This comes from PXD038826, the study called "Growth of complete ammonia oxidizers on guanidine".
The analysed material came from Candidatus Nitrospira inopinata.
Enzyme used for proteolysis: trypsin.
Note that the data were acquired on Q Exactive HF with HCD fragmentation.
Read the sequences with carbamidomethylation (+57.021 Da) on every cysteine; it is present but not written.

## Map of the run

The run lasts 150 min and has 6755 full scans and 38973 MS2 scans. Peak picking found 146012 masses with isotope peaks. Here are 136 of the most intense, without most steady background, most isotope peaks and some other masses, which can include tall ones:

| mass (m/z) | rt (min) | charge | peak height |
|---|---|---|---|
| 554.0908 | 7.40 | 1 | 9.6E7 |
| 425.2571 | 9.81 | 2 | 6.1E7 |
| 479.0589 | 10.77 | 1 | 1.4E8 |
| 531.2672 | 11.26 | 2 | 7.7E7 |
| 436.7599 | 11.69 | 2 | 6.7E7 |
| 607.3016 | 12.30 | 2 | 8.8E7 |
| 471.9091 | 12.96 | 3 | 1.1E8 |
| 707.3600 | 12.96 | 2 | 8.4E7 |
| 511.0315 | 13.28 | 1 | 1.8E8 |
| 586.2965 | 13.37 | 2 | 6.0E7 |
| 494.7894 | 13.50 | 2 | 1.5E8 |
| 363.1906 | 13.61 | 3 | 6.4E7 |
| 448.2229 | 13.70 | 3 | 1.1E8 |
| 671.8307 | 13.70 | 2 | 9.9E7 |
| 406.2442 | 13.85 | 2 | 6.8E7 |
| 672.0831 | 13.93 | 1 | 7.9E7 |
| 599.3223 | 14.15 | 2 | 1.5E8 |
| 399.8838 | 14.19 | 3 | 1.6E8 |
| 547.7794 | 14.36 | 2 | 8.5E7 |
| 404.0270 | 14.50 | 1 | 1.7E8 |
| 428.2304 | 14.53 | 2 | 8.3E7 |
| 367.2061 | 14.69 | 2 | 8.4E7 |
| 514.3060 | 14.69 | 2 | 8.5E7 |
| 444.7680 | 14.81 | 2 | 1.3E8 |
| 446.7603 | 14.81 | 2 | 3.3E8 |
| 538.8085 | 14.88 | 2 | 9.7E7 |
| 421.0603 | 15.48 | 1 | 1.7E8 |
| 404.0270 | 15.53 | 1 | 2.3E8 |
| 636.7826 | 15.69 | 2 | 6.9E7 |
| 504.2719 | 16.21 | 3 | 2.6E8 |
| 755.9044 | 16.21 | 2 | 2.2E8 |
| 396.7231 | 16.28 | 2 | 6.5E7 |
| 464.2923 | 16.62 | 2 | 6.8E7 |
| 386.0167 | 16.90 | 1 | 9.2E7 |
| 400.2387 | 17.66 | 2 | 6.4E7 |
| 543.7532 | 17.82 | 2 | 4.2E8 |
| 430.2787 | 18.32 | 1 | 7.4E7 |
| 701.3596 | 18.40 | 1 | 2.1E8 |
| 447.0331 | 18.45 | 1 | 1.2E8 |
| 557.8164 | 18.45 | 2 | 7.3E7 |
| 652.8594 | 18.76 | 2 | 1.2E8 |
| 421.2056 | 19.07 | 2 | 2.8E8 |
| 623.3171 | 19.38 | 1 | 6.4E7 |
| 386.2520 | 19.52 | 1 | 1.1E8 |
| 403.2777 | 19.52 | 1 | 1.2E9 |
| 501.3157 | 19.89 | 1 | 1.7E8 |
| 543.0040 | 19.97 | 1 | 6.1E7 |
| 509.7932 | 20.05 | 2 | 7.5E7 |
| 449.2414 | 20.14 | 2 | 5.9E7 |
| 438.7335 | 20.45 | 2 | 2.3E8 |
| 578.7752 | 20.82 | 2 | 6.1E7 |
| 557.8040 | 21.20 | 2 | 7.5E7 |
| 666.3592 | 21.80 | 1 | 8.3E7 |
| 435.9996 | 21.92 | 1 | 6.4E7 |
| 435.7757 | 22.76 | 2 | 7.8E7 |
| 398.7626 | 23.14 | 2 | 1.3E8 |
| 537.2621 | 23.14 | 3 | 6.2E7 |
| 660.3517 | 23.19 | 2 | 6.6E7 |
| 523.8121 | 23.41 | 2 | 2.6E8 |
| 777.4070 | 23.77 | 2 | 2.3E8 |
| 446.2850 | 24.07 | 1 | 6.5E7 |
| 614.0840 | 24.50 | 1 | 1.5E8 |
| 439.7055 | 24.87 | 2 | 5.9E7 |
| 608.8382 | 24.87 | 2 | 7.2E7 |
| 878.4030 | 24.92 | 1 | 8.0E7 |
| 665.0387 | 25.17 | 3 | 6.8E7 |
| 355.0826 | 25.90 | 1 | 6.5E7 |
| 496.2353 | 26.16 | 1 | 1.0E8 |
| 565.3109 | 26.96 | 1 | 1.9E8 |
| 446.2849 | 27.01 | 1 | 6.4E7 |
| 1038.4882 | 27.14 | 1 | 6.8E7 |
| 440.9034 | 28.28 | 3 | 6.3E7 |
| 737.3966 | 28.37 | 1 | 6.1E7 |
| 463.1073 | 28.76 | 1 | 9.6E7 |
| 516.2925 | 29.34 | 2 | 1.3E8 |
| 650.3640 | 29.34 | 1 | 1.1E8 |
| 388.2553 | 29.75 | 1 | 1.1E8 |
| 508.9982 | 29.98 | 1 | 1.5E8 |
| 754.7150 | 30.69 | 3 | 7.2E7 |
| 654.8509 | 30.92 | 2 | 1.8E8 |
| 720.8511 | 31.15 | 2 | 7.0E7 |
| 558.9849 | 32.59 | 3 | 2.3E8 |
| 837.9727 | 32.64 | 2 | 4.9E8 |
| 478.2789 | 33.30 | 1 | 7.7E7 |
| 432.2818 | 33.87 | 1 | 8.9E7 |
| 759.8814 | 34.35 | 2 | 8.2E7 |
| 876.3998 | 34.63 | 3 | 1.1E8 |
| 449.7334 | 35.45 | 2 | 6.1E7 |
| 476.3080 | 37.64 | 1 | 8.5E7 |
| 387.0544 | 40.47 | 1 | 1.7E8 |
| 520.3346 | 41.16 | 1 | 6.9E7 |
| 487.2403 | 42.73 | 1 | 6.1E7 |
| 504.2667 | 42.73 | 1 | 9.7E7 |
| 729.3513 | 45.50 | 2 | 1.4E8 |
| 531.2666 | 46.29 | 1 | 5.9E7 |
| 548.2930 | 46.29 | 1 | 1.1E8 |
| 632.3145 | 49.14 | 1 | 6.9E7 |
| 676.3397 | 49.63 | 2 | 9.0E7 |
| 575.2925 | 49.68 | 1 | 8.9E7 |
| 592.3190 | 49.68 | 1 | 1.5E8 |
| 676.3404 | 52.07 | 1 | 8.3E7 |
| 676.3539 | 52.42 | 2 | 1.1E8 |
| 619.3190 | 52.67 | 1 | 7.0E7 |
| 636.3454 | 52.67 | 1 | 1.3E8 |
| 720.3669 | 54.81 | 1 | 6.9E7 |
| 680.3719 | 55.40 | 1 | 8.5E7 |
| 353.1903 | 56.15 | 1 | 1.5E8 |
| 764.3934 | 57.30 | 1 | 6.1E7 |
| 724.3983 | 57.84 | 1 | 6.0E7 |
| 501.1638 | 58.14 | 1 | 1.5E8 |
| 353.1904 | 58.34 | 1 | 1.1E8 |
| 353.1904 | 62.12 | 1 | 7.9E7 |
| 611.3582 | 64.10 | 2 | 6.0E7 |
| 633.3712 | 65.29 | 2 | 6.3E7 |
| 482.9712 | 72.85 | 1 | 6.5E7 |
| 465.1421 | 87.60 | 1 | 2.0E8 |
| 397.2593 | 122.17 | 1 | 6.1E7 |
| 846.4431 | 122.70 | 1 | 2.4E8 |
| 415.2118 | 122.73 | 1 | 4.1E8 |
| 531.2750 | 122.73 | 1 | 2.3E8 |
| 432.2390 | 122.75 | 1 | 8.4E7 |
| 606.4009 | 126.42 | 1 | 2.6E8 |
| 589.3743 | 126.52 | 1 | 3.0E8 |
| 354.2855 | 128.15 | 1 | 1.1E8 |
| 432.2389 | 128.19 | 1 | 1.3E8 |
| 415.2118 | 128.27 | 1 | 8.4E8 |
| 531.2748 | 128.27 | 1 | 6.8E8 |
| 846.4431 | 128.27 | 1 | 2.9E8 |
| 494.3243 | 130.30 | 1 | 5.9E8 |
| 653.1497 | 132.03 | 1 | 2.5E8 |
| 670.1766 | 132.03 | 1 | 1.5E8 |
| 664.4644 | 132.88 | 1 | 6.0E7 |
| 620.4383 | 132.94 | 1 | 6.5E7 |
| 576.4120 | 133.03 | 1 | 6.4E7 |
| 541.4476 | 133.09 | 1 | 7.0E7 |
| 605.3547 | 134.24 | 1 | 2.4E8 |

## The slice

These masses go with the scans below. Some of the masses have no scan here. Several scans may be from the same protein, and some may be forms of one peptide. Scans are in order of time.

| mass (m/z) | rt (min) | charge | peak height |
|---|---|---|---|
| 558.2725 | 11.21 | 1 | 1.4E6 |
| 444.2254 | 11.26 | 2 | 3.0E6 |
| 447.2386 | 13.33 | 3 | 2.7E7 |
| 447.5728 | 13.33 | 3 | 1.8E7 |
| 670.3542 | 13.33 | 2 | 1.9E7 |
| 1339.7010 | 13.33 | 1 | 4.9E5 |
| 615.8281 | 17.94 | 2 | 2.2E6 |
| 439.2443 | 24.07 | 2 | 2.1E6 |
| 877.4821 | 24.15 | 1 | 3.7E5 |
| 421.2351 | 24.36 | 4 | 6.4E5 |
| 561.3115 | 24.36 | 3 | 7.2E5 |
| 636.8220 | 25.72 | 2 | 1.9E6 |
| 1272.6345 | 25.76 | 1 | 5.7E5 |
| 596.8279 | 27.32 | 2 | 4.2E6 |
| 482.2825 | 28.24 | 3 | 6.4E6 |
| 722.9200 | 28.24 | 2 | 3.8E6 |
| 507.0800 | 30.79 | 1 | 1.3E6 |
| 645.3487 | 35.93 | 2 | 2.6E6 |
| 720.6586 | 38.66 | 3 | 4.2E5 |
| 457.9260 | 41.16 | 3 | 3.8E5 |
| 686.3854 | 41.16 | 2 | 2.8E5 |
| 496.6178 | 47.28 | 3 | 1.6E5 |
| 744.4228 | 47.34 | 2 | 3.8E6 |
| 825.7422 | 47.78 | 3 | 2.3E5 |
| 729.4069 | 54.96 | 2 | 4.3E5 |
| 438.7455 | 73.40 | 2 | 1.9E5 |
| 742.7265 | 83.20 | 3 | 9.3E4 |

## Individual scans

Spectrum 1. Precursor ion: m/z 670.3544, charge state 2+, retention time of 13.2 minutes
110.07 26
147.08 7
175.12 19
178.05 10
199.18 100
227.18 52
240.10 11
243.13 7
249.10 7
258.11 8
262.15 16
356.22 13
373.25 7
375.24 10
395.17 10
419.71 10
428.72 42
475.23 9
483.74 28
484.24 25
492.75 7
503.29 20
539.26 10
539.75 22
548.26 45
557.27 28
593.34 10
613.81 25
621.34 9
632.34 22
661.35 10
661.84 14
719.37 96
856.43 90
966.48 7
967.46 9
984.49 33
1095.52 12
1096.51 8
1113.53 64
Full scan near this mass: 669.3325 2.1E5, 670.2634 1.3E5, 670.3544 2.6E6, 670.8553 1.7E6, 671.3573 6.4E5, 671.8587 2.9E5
Annotation: 175.12 y1 +R; 262.15 y2 +S; 375.24 y3 +L; 503.29 y4 +Q; 632.34 y5 +E; 719.37 y6 +S; 856.43 y7 +H; 428.72 y7^2+; 984.49 y8 +Q; 492.75 y8^2+; 1113.53 y9 +E; 557.27 y9^2+; 613.81 y10^2+ +I; 227.18 b2 +LI; 356.22 b3 +E; 621.34 b5 +QH; 419.71 y7-H2O^2+; 966.48 y8-H2O; 967.46 y8-NH3; 483.74 y8-H2O^2+; 484.24 y8-NH3^2+; 1095.52 y9-H2O; 1096.51 y9-NH3; 548.26 y9-H2O^2+; 199.18 a2; 593.34 a5; 661.35 precursor-H2O^2+; 661.84 precursor-NH3^2+; 240.10 internal-EQ-H2O; 243.13 internal-IE; 258.11 internal-EQ; 395.17 internal-EQH; 110.07 imm. H
Candidate peptides:
- LIEQHSEQLSR 99%
Source protein: RsbT co-antagonist protein RsbRD N-terminal domain-containing protein (NITINOP_2676, A0A0S4KW83, Candidatus Nitrospira)

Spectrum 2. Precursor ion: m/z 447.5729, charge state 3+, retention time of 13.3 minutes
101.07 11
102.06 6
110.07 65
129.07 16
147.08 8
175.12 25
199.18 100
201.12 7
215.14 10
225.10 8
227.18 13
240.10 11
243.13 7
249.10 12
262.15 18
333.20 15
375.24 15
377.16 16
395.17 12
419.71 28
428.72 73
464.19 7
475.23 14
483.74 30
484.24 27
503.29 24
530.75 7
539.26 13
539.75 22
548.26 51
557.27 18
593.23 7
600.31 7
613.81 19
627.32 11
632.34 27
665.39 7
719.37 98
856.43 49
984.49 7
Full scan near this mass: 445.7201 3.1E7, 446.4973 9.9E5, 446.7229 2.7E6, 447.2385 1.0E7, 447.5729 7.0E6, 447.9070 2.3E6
Annotation: 175.12 y1 +R; 262.15 y2 +S; 375.24 y3 +L; 503.29 y4 +Q; 632.34 y5 +E; 719.37 y6 +S; 856.43 y7 +H; 428.72 y7^2+; 984.49 y8 +Q; 557.27 y9^2+ +E; 613.81 y10^2+ +I; 227.18 b2 +LI; 419.71 y7-H2O^2+; 483.74 y8-H2O^2+; 484.24 y8-NH3^2+; 548.26 y9-H2O^2+; 199.18 a2; 201.12 internal-LS; 215.14 internal-IE-CO; 225.10 internal-HS; 243.13 internal-IE; 377.16 internal-EQH-H2O; 395.17 internal-EQH; 101.07 imm. Q; 102.06 imm. E; 110.07 imm. H
Candidate peptides:
- LIEQHSEQLSR as its M+1 isotope 99%
Source protein: RsbT co-antagonist protein RsbRD N-terminal domain-containing protein (NITINOP_2676, A0A0S4KW83, Candidatus Nitrospira)

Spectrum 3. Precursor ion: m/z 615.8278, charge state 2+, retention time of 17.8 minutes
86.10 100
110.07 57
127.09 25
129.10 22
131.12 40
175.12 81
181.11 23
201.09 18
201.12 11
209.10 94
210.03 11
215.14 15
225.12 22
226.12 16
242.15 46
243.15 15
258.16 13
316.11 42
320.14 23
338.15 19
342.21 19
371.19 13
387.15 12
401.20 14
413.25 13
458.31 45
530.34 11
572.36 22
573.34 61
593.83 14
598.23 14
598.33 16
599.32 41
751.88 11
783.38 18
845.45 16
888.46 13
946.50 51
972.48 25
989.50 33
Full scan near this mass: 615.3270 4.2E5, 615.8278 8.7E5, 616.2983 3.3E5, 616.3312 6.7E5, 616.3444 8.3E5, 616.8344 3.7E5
Annotation: 175.12 y1 +R; 530.34 y4 +ALK[+43.0058]; 888.46 y8; 989.50 y9 +T; 242.15 b2 +LQ; 972.48 y9-NH3; 225.12 b2-NH3; 316.11 internal-EDA; 86.10 imm. L/I
Candidate peptides:
- LQTGGEDALK[+43.0058]R 40%
Source protein: OmpA-like domain-containing protein (NITINOP_1633, A0A0S4KTJ3, Candidatus Nitrospira), if the peptide is right

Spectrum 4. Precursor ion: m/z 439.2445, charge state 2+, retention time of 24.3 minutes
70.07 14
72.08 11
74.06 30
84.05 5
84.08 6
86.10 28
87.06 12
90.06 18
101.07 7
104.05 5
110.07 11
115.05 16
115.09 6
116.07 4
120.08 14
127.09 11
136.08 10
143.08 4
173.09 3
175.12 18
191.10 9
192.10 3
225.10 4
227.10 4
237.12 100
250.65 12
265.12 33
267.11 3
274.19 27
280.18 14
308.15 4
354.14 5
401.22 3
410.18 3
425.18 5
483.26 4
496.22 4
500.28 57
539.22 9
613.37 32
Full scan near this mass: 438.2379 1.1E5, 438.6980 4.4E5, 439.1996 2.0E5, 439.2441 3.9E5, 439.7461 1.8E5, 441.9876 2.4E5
Annotation: 175.12 y1 +R; 274.19 y2 +V; 500.28 y4 +PE; 250.65 y4^2+; 613.37 y5 +L; 265.12 b2 +TY; 483.26 y4-NH3; 74.06 a1; 237.12 a2; 227.10 internal-PE; 70.07 imm. P; 72.08 imm. V; 84.05 imm. E-H2O; 86.10 imm. L/I; 136.08 imm. Y
Candidate peptides:
- TYLPEVR 90%
Source protein: Probable phosphoketolase (NITINOP_0707, A0A0S4KVN5, Candidatus Nitrospira)

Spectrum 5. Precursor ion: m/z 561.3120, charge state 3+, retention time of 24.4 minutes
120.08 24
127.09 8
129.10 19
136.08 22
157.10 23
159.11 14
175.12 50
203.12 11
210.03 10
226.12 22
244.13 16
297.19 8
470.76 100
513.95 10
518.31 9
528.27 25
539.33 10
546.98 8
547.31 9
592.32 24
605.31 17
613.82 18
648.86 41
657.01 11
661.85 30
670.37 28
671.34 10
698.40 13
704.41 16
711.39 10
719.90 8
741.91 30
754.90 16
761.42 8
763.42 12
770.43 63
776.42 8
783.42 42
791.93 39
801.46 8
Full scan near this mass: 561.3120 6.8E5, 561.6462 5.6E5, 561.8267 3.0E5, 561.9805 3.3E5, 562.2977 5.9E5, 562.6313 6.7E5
Annotation: 175.12 y1 +R; 470.76 y7^2+; 528.27 y8^2+ +D; 613.82 y9^2+ +K[+43.0058]; 670.37 y10^2+ +L; 719.90 y11^2+ +V; 763.42 y12^2+ +S; 791.93 y13^2+ +G; 157.10 b2 +VG; 244.13 b3 +S; 776.42 y6-NH3; 605.31 y9-NH3^2+; 661.85 y10-NH3^2+; 711.39 y11-NH3^2+; 754.90 y12-NH3^2+; 783.42 y13-NH3^2+; 226.12 b3-H2O; 129.10 a2; 120.08 imm. F
Candidate peptides:
- VGSVLK[+43.0058]DFPERHVR 90%
Source protein: OmpA-like domain-containing protein (NITINOP_1633, A0A0S4KTJ3, Candidatus Nitrospira)

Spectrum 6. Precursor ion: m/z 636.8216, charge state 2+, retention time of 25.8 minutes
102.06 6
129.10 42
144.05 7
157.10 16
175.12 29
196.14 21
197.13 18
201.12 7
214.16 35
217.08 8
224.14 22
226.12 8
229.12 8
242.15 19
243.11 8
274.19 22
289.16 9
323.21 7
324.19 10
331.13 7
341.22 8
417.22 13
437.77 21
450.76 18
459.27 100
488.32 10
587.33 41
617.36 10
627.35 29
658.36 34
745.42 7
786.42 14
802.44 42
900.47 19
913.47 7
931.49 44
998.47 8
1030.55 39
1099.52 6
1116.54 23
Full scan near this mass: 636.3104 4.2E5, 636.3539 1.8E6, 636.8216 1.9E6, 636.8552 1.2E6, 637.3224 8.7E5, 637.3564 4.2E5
Annotation: 175.12 y1 +R; 289.16 y2 +N; 417.22 y3 +Q; 587.33 y5 +GL; 658.36 y6 +A; 786.42 y7 +Q; 900.47 y8 +N; 1116.54 y10 +SE; 157.10 b1 +[+43.0058]-I; 1099.52 y10-NH3; 226.12 b2-H2O; 129.10 a1; 242.15 internal-AGL; 331.13 internal-SEN; 102.06 imm. E
Candidate peptides:
- [+43.0058]-ISENQAGLQNR 90%
Source protein: OmpA-like domain-containing protein (NITINOP_1633, A0A0S4KTJ3, Candidatus Nitrospira)

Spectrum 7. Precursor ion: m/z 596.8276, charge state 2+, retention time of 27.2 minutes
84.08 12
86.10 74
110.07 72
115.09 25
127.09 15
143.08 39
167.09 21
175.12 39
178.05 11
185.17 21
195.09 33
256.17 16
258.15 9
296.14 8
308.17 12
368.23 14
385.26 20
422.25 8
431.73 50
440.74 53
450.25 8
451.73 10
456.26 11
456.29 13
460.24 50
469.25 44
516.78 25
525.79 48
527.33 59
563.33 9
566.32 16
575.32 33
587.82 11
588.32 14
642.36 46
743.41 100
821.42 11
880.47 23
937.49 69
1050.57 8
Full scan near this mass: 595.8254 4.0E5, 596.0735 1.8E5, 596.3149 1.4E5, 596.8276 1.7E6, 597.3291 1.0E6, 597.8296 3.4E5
Annotation: 175.12 y1 +R; 385.26 y3 +PI; 456.29 y4 +A; 527.33 y5 +A; 642.36 y6 +D; 743.41 y7 +T; 880.47 y8 +H; 440.74 y8^2+; 937.49 y9 +G; 469.25 y9^2+; 1050.57 y10 +I; 525.79 y10^2+; 143.08 b1 +[+43.0058]-V; 256.17 b2 +I; 450.25 b4 +GH; 368.23 y3-NH3; 431.73 y8-H2O^2+; 460.24 y9-H2O^2+; 516.78 y10-H2O^2+; 115.09 a1; 422.25 a4; 587.82 precursor-H2O^2+; 588.32 precursor-NH3^2+; 167.09 internal-GH-CO; 195.09 internal-GH; 296.14 internal-GHT; 308.17 internal-IGH; 86.10 imm. L/I; 110.07 imm. H
Candidate peptides:
- [+43.0058]-VIGHTDAAPIR 90%
Source protein: OmpA-like domain-containing protein (NITINOP_1633, A0A0S4KTJ3, Candidatus Nitrospira)

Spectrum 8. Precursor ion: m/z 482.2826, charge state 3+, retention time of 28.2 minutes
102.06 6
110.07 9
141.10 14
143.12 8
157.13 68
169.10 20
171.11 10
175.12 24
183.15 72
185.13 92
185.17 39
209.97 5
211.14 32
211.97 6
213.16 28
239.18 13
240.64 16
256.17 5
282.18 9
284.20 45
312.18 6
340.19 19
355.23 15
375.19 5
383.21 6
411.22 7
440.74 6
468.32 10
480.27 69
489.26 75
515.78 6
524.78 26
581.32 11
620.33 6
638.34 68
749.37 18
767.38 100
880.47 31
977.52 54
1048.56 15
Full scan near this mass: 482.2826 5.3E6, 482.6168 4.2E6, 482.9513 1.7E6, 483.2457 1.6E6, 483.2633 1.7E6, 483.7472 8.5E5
Annotation: 175.12 y1 +R; 312.18 y2 +H; 383.21 y3 +A; 480.27 y4 +P; 240.64 y4^2+; 581.32 y5 +T; 638.34 y6 +G; 767.38 y7 +E; 880.47 y8 +I; 440.74 y8^2+; 977.52 y9 +P; 489.26 y9^2+; 1048.56 y10 +A; 524.78 y10^2+; 185.13 b2 +LA; 284.20 b3 +V; 468.32 b5 +IA; 620.33 y6-H2O; 749.37 y7-H2O; 375.19 y7-H2O^2+; 515.78 y10-H2O^2+; 157.13 a2; 141.10 internal-AP-CO; 143.12 internal-AV-CO; 169.10 internal-AP; 171.11 internal-AV; 183.15 internal-PI-CO; 185.17 internal-VI-CO; 211.14 internal-PI; 213.16 internal-VI; 282.18 internal-IAP; 340.19 internal-PIE; 355.23 internal-AVIA; 411.22 internal-APIE; 102.06 imm. E; 110.07 imm. H
Candidate peptides:
- LAVIAPIEGTPAHR 99%
Source protein: Carboxy-terminal-processing protease (ctpA, A0A0S4L0D6, Candidatus Nitrospira)

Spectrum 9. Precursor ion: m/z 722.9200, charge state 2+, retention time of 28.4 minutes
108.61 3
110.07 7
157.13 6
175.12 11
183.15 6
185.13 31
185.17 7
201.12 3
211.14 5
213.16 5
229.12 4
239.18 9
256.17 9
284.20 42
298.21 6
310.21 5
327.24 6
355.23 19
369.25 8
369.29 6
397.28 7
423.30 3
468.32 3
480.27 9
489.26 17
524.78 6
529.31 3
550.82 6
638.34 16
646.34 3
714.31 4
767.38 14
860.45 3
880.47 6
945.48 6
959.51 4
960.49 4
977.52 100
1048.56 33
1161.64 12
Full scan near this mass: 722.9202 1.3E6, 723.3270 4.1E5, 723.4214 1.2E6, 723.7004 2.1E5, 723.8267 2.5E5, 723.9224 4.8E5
The same neutral mass as scan 8, in a different charge state and at about the same time. Shared peaks include that scan's y4, y6, y7, y8, y9, y9^2+, y10 and y10^2+.
Annotation: 175.12 y1 +R; 480.27 y4 +PAH; 638.34 y6 +GT; 767.38 y7 +E; 880.47 y8 +I; 977.52 y9 +P; 489.26 y9^2+; 1048.56 y10 +A; 524.78 y10^2+; 1161.64 y11 +I; 185.13 b2 +LA; 284.20 b3 +V; 397.28 b4 +I; 468.32 b5 +A; 959.51 y9-H2O; 960.49 y9-NH3; 157.13 a2; 369.29 a4; 183.15 internal-PI-CO; 185.17 internal-VI-CO; 211.14 internal-PI; 213.16 internal-VI; 355.23 internal-AVIA; 110.07 imm. H
Candidate peptides:
- LAVIAPIEGTPAHR 99%
Source protein: Carboxy-terminal-processing protease (ctpA, A0A0S4L0D6, Candidatus Nitrospira)

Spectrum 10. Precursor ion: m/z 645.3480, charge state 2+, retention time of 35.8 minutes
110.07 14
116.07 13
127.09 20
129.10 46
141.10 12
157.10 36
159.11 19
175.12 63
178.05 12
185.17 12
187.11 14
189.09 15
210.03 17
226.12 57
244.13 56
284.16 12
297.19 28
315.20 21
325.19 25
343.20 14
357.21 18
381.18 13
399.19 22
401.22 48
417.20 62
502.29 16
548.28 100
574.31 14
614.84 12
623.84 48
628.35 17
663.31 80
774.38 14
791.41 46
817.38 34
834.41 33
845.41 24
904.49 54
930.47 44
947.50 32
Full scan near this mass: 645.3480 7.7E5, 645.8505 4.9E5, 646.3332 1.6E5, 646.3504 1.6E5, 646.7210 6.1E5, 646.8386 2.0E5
Relative to scan 5, the neutral mass is about 392.23 Da lighter. Shared peaks include that scan's b2, b3 and y1.
Annotation: 175.12 y1 +R; 401.22 y3 +PE; 548.28 y4 +F; 663.31 y5 +D; 834.41 y6 +K[+43.0058]; 947.50 y7 +L; 157.10 b2 +VG; 244.13 b3 +S; 343.20 b4 +V; 817.38 y6-NH3; 930.47 y7-NH3; 226.12 b3-H2O; 325.19 b4-H2O; 129.10 a2; 315.20 a4; 159.11 internal-SV-CO; 187.11 internal-SV; 357.21 internal-GSVL
Candidate peptides:
- VGSVLK[+43.0058]DFPER 90%
Source protein: OmpA-like domain-containing protein (NITINOP_1633, A0A0S4KTJ3, Candidatus Nitrospira)

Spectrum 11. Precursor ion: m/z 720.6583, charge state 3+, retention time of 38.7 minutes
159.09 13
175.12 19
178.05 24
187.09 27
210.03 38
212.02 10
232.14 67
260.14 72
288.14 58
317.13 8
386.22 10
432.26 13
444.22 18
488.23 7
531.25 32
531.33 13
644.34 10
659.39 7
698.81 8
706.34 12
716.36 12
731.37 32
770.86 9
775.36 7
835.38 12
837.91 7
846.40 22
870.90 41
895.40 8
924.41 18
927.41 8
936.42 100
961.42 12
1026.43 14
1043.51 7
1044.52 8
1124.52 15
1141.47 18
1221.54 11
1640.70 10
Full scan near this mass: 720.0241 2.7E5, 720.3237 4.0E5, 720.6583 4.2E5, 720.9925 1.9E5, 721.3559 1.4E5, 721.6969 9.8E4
Annotation: 175.12 y1 +R; 232.14 y2 +G; 444.22 y4 +PD; 531.25 y5 +S; 644.34 y6 +L; 731.37 y7 +S; 846.40 y8 +D; 961.42 y9 +D; 1221.54 y11 +PY; 770.86 y13^2+ +RY; 835.38 y14^2+ +E; 870.90 y15^2+ +A; 936.42 y16^2+ +M; 288.14 b2 +TW; 775.36 b6; 927.41 y16-H2O^2+; 260.14 a2; 488.23 internal-MAER; 159.09 imm. W
Candidate peptides:
- TWMAERYPYDDSLSPDGR as its M+1 isotope 99%
Source protein: Probable phosphoketolase (NITINOP_0707, A0A0S4KVN5, Candidatus Nitrospira)

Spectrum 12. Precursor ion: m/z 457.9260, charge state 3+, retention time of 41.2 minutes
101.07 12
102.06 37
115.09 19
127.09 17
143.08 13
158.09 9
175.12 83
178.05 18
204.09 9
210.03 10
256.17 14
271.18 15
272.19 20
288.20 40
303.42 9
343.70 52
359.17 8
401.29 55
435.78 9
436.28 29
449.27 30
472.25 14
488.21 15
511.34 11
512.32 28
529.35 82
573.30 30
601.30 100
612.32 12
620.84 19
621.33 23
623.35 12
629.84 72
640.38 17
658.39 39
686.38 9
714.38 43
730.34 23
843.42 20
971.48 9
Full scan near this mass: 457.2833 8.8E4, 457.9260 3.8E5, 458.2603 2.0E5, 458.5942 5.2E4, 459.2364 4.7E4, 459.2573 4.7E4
Annotation: 175.12 y1 +R; 288.20 y2 +L; 401.29 y3 +L; 529.35 y4 +Q; 658.39 y5 +E; 629.84 y10^2+; 472.25 b4; 601.30 b5 +E; 714.38 b6 +L; 843.42 b7 +E; 971.48 b8 +Q; 158.09 y1-NH3; 271.18 y2-NH3; 511.34 y4-H2O; 512.32 y4-NH3; 640.38 y5-H2O; 620.84 y10-H2O^2+; 621.33 y10-NH3^2+; 573.30 a5; 686.38 precursor^2+; 359.17 internal-SRD; 488.21 internal-SRDE; 101.07 imm. Q; 102.06 imm. E
Candidate peptides:
- ISRDELEQLLR 99%
Source protein: Probable phosphoketolase (NITINOP_0707, A0A0S4KVN5, Candidatus Nitrospira)

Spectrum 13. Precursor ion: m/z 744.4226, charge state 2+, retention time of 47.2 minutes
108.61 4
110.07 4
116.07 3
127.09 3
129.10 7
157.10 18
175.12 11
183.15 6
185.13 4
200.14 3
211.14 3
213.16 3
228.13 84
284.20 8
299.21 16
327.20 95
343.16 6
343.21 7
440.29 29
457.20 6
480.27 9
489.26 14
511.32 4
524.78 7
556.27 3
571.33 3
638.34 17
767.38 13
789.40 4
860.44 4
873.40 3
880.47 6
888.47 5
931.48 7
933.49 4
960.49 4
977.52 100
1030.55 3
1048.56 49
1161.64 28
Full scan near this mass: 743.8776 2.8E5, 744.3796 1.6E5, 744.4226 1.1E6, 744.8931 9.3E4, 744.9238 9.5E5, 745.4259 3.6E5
Against scan 8, the neutral mass is about 43.00 Da heavier. The peaks in common include that scan's y4, y6, y7, y8, y9, y9^2+, y10 and y10^2+. Shifted by that mass: that scan's b2 to 228.13, b3 to 327.20, b5 to 511.32.
Annotation: 175.12 y1 +R; 480.27 y4 +PAH; 638.34 y6 +GT; 767.38 y7 +E; 880.47 y8 +I; 977.52 y9 +P; 489.26 y9^2+; 1048.56 y10 +A; 524.78 y10^2+; 1161.64 y11 +I; 157.10 b1 +[+43.0058]-L; 228.13 b2 +A; 327.20 b3 +V; 440.29 b4 +I; 511.32 b5 +A; 960.49 y9-NH3; 1030.55 y10-H2O; 129.10 a1; 200.14 a2; 299.21 a3; 183.15 internal-PI-CO; 185.13 internal-IA; 211.14 internal-PI; 213.16 internal-VI; 284.20 internal-AVI; 110.07 imm. H
Candidate peptides:
- [+43.0058]-LAVIAPIEGTPAHR 90%
Source protein: Carboxy-terminal-processing protease (ctpA, A0A0S4L0D6, Candidatus Nitrospira)

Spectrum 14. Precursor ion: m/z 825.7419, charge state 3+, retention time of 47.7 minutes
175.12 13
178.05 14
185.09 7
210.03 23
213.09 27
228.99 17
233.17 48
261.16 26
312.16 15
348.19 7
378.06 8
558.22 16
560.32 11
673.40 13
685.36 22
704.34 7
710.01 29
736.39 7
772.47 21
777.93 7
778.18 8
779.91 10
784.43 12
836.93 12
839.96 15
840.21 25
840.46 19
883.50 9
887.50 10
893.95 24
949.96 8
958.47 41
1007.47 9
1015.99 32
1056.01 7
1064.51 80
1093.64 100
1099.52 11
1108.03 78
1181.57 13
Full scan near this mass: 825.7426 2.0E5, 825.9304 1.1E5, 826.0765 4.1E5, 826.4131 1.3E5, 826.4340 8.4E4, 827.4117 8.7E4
Annotation: 175.12 y1 +R; 560.32 y5; 673.40 y6 +L; 772.47 y7 +V; 887.50 y8 +D; 736.39 y12^2+; 779.91 y13^2+ +S; 836.93 y14^2+ +N; 893.95 y15^2+ +N; 958.47 y16^2+ +E; 1015.99 y17^2+ +D; 1064.51 y18^2+ +P; 710.01 y18^3+; 1108.03 y19^2+ +S; 1181.57 y20^2+ +F; 261.16 b2 +LF; 348.19 b3 +S; 949.96 y16-NH3^2+; 1007.47 y17-NH3^2+; 1056.01 y18-NH3^2+; 1099.52 y19-NH3^2+; 233.17 a2; 185.09 internal-SP; 213.09 internal-PD
Candidate peptides:
- LFSPDENNSNRWQDVLQVTGR 99%
Source protein: Probable phosphoketolase (NITINOP_0707, A0A0S4KVN5, Candidatus Nitrospira)

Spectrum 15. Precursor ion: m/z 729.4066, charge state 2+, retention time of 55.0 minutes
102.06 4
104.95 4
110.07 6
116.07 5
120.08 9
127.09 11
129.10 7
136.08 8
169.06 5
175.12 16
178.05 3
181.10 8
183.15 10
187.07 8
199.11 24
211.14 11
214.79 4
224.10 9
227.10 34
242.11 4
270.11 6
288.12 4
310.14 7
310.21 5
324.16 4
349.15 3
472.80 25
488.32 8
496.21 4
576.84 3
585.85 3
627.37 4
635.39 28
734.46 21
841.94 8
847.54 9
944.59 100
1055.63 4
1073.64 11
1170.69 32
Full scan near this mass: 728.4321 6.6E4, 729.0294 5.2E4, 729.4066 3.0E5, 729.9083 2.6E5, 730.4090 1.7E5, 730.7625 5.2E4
Annotation: 175.12 y1 +R; 488.32 y4 +TLV; 635.39 y5 +F; 734.46 y6 +V; 847.54 y7 +L; 944.59 y8 +P; 472.80 y8^2+; 1073.64 y9 +E; 1170.69 y10 +P; 585.85 y10^2+; 187.07 b2 +EG; 288.12 b3 +T; 1055.63 y9-H2O; 576.84 y10-H2O^2+; 627.37 y11-H2O^2+; 169.06 b2-H2O; 270.11 b3-H2O; 496.21 b5-H2O; 102.06 a1; 181.10 internal-TP-H2O; 183.15 internal-PL-CO; 199.11 internal-TP; 211.14 internal-PL; 227.10 internal-PE; 310.21 internal-PLV; 324.16 internal-PEP; 120.08 imm. F
Candidate peptides:
- EGTPEPLVFTLVR 99%
Source protein: Carboxy-terminal-processing protease (ctpA, A0A0S4L0D6, Candidatus Nitrospira)

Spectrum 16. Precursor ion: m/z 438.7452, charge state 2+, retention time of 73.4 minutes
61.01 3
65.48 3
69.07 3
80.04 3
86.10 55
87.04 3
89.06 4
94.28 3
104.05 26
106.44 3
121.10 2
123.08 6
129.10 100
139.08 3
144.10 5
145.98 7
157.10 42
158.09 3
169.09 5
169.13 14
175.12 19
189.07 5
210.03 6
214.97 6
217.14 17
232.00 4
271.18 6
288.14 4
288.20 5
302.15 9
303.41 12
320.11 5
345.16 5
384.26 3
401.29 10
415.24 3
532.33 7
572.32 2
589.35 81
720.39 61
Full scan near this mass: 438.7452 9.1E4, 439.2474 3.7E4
Annotation: 175.12 y1 +R; 288.20 y2 +L; 401.29 y3 +L; 532.33 y4 +M; 589.35 y5 +G; 720.39 y6 +M; 157.10 b1 +[+43.0058]-I; 288.14 b2 +M; 345.16 b3 +G; 158.09 y1-NH3; 271.18 y2-NH3; 384.26 y3-NH3; 572.32 y5-NH3; 129.10 a1; 189.07 internal-MG; 302.15 internal-GML; 320.11 internal-MGM; 415.24 internal-GMLL; 86.10 imm. L/I; 104.05 imm. M
Candidate peptides:
- [+43.0058]-IMGMLLR 90%
Source protein: Probable phosphoketolase (NITINOP_0707, A0A0S4KVN5, Candidatus Nitrospira)

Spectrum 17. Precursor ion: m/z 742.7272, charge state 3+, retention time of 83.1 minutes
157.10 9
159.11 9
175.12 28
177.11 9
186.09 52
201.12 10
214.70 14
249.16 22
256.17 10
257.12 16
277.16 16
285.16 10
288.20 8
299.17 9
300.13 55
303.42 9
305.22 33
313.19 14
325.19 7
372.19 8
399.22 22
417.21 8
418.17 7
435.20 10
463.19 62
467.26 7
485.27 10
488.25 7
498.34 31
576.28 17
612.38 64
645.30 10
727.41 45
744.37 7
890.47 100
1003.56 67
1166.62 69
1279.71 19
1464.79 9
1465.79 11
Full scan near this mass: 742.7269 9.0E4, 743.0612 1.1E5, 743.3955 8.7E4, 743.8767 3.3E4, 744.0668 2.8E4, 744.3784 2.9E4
Annotation: 175.12 y1 +R; 288.20 y2 +L; 498.34 y4 +PL; 612.38 y5 +N; 727.41 y6 +D; 890.47 y7 +Y; 1003.56 y8 +L; 1166.62 y9 +Y; 1279.71 y10 +I; 1464.79 y12 +GQ; 186.09 b2 +[+43.0058]-AA; 300.13 b3 +N; 463.19 b4 +Y; 576.28 b5 +L; 645.30 b6-H2O; 744.37 b7-H2O; 435.20 a4; 157.10 internal-VG; 201.12 internal-LS; 249.16 internal-YL-CO; 277.16 internal-YL; 285.16 internal-VGQ; 299.17 internal-GQI; 325.19 internal-NPL; 372.19 internal-SVGQ; 1465.79 y12 isotope
Candidate peptides:
- [+43.0058]-AANYLSVGQIYLYDNPLLR 90%
Source protein: Probable phosphoketolase (NITINOP_0707, A0A0S4KVN5, Candidatus Nitrospira)

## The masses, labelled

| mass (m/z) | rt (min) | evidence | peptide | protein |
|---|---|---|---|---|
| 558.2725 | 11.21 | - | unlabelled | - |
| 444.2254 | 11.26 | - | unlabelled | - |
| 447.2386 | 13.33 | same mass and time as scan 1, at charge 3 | LIEQHSEQLSR | RsbT co-antagonist protein RsbRD N-terminal domain-containing protein (A0A0S4KW83) |
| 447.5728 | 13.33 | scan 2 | LIEQHSEQLSR as its M+1 isotope | RsbT co-antagonist protein RsbRD N-terminal domain-containing protein (A0A0S4KW83) |
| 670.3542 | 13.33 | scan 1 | LIEQHSEQLSR | RsbT co-antagonist protein RsbRD N-terminal domain-containing protein (A0A0S4KW83) |
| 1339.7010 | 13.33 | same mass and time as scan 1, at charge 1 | LIEQHSEQLSR | RsbT co-antagonist protein RsbRD N-terminal domain-containing protein (A0A0S4KW83) |
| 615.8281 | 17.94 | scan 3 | LQTGGEDALK[+43.0058]R (only a guess) | OmpA-like domain-containing protein (A0A0S4KTJ3), if the peptide is right |
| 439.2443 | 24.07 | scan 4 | TYLPEVR | Probable phosphoketolase (A0A0S4KVN5) |
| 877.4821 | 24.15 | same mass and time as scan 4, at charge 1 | TYLPEVR | Probable phosphoketolase (A0A0S4KVN5) |
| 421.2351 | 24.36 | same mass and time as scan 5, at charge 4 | VGSVLK[+43.0058]DFPERHVR | OmpA-like domain-containing protein (A0A0S4KTJ3) |
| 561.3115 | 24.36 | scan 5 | VGSVLK[+43.0058]DFPERHVR | OmpA-like domain-containing protein (A0A0S4KTJ3) |
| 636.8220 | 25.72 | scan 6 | [+43.0058]-ISENQAGLQNR | OmpA-like domain-containing protein (A0A0S4KTJ3) |
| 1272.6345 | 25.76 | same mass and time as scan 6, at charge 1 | [+43.0058]-ISENQAGLQNR | OmpA-like domain-containing protein (A0A0S4KTJ3) |
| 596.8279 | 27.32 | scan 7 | [+43.0058]-VIGHTDAAPIR | OmpA-like domain-containing protein (A0A0S4KTJ3) |
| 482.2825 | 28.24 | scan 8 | LAVIAPIEGTPAHR | ctpA |
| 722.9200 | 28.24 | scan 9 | LAVIAPIEGTPAHR | ctpA |
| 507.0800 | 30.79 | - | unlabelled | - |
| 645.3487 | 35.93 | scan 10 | VGSVLK[+43.0058]DFPER | OmpA-like domain-containing protein (A0A0S4KTJ3) |
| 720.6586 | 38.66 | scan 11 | TWMAERYPYDDSLSPDGR as its M+1 isotope | Probable phosphoketolase (A0A0S4KVN5) |
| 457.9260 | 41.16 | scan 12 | ISRDELEQLLR | Probable phosphoketolase (A0A0S4KVN5) |
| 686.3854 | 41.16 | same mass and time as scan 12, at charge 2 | ISRDELEQLLR | Probable phosphoketolase (A0A0S4KVN5) |
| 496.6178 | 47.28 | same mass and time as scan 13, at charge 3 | [+43.0058]-LAVIAPIEGTPAHR | ctpA |
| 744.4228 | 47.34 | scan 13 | [+43.0058]-LAVIAPIEGTPAHR | ctpA |
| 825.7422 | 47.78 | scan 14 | LFSPDENNSNRWQDVLQVTGR | Probable phosphoketolase (A0A0S4KVN5) |
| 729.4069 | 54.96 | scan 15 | EGTPEPLVFTLVR | ctpA |
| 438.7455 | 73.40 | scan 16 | [+43.0058]-IMGMLLR | Probable phosphoketolase (A0A0S4KVN5) |
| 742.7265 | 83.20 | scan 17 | [+43.0058]-AANYLSVGQIYLYDNPLLR | Probable phosphoketolase (A0A0S4KVN5) |

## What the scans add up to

- Scans 4, 11, 12, 14, 16 and 17: 6 peptides of Probable phosphoketolase (NITINOP_0707, A0A0S4KVN5, Candidatus Nitrospira). These scans cover residues 19-37, 216-226, 395-401, 415-453 and 640-646 of its 796 residues.
- Scans 5, 6, 7 and 10: 4 peptides of OmpA-like domain-containing protein (NITINOP_1633, A0A0S4KTJ3, Candidatus Nitrospira). These scans cover residues 87-97 and 157-181 of its 247 residues. Scan 3 may belong here too.
- Scans 8, 9, 13 and 15: 2 peptides of Carboxy-terminal-processing protease (ctpA, A0A0S4L0D6, Candidatus Nitrospira). These scans cover residues 116-129 and 173-185 of its 458 residues.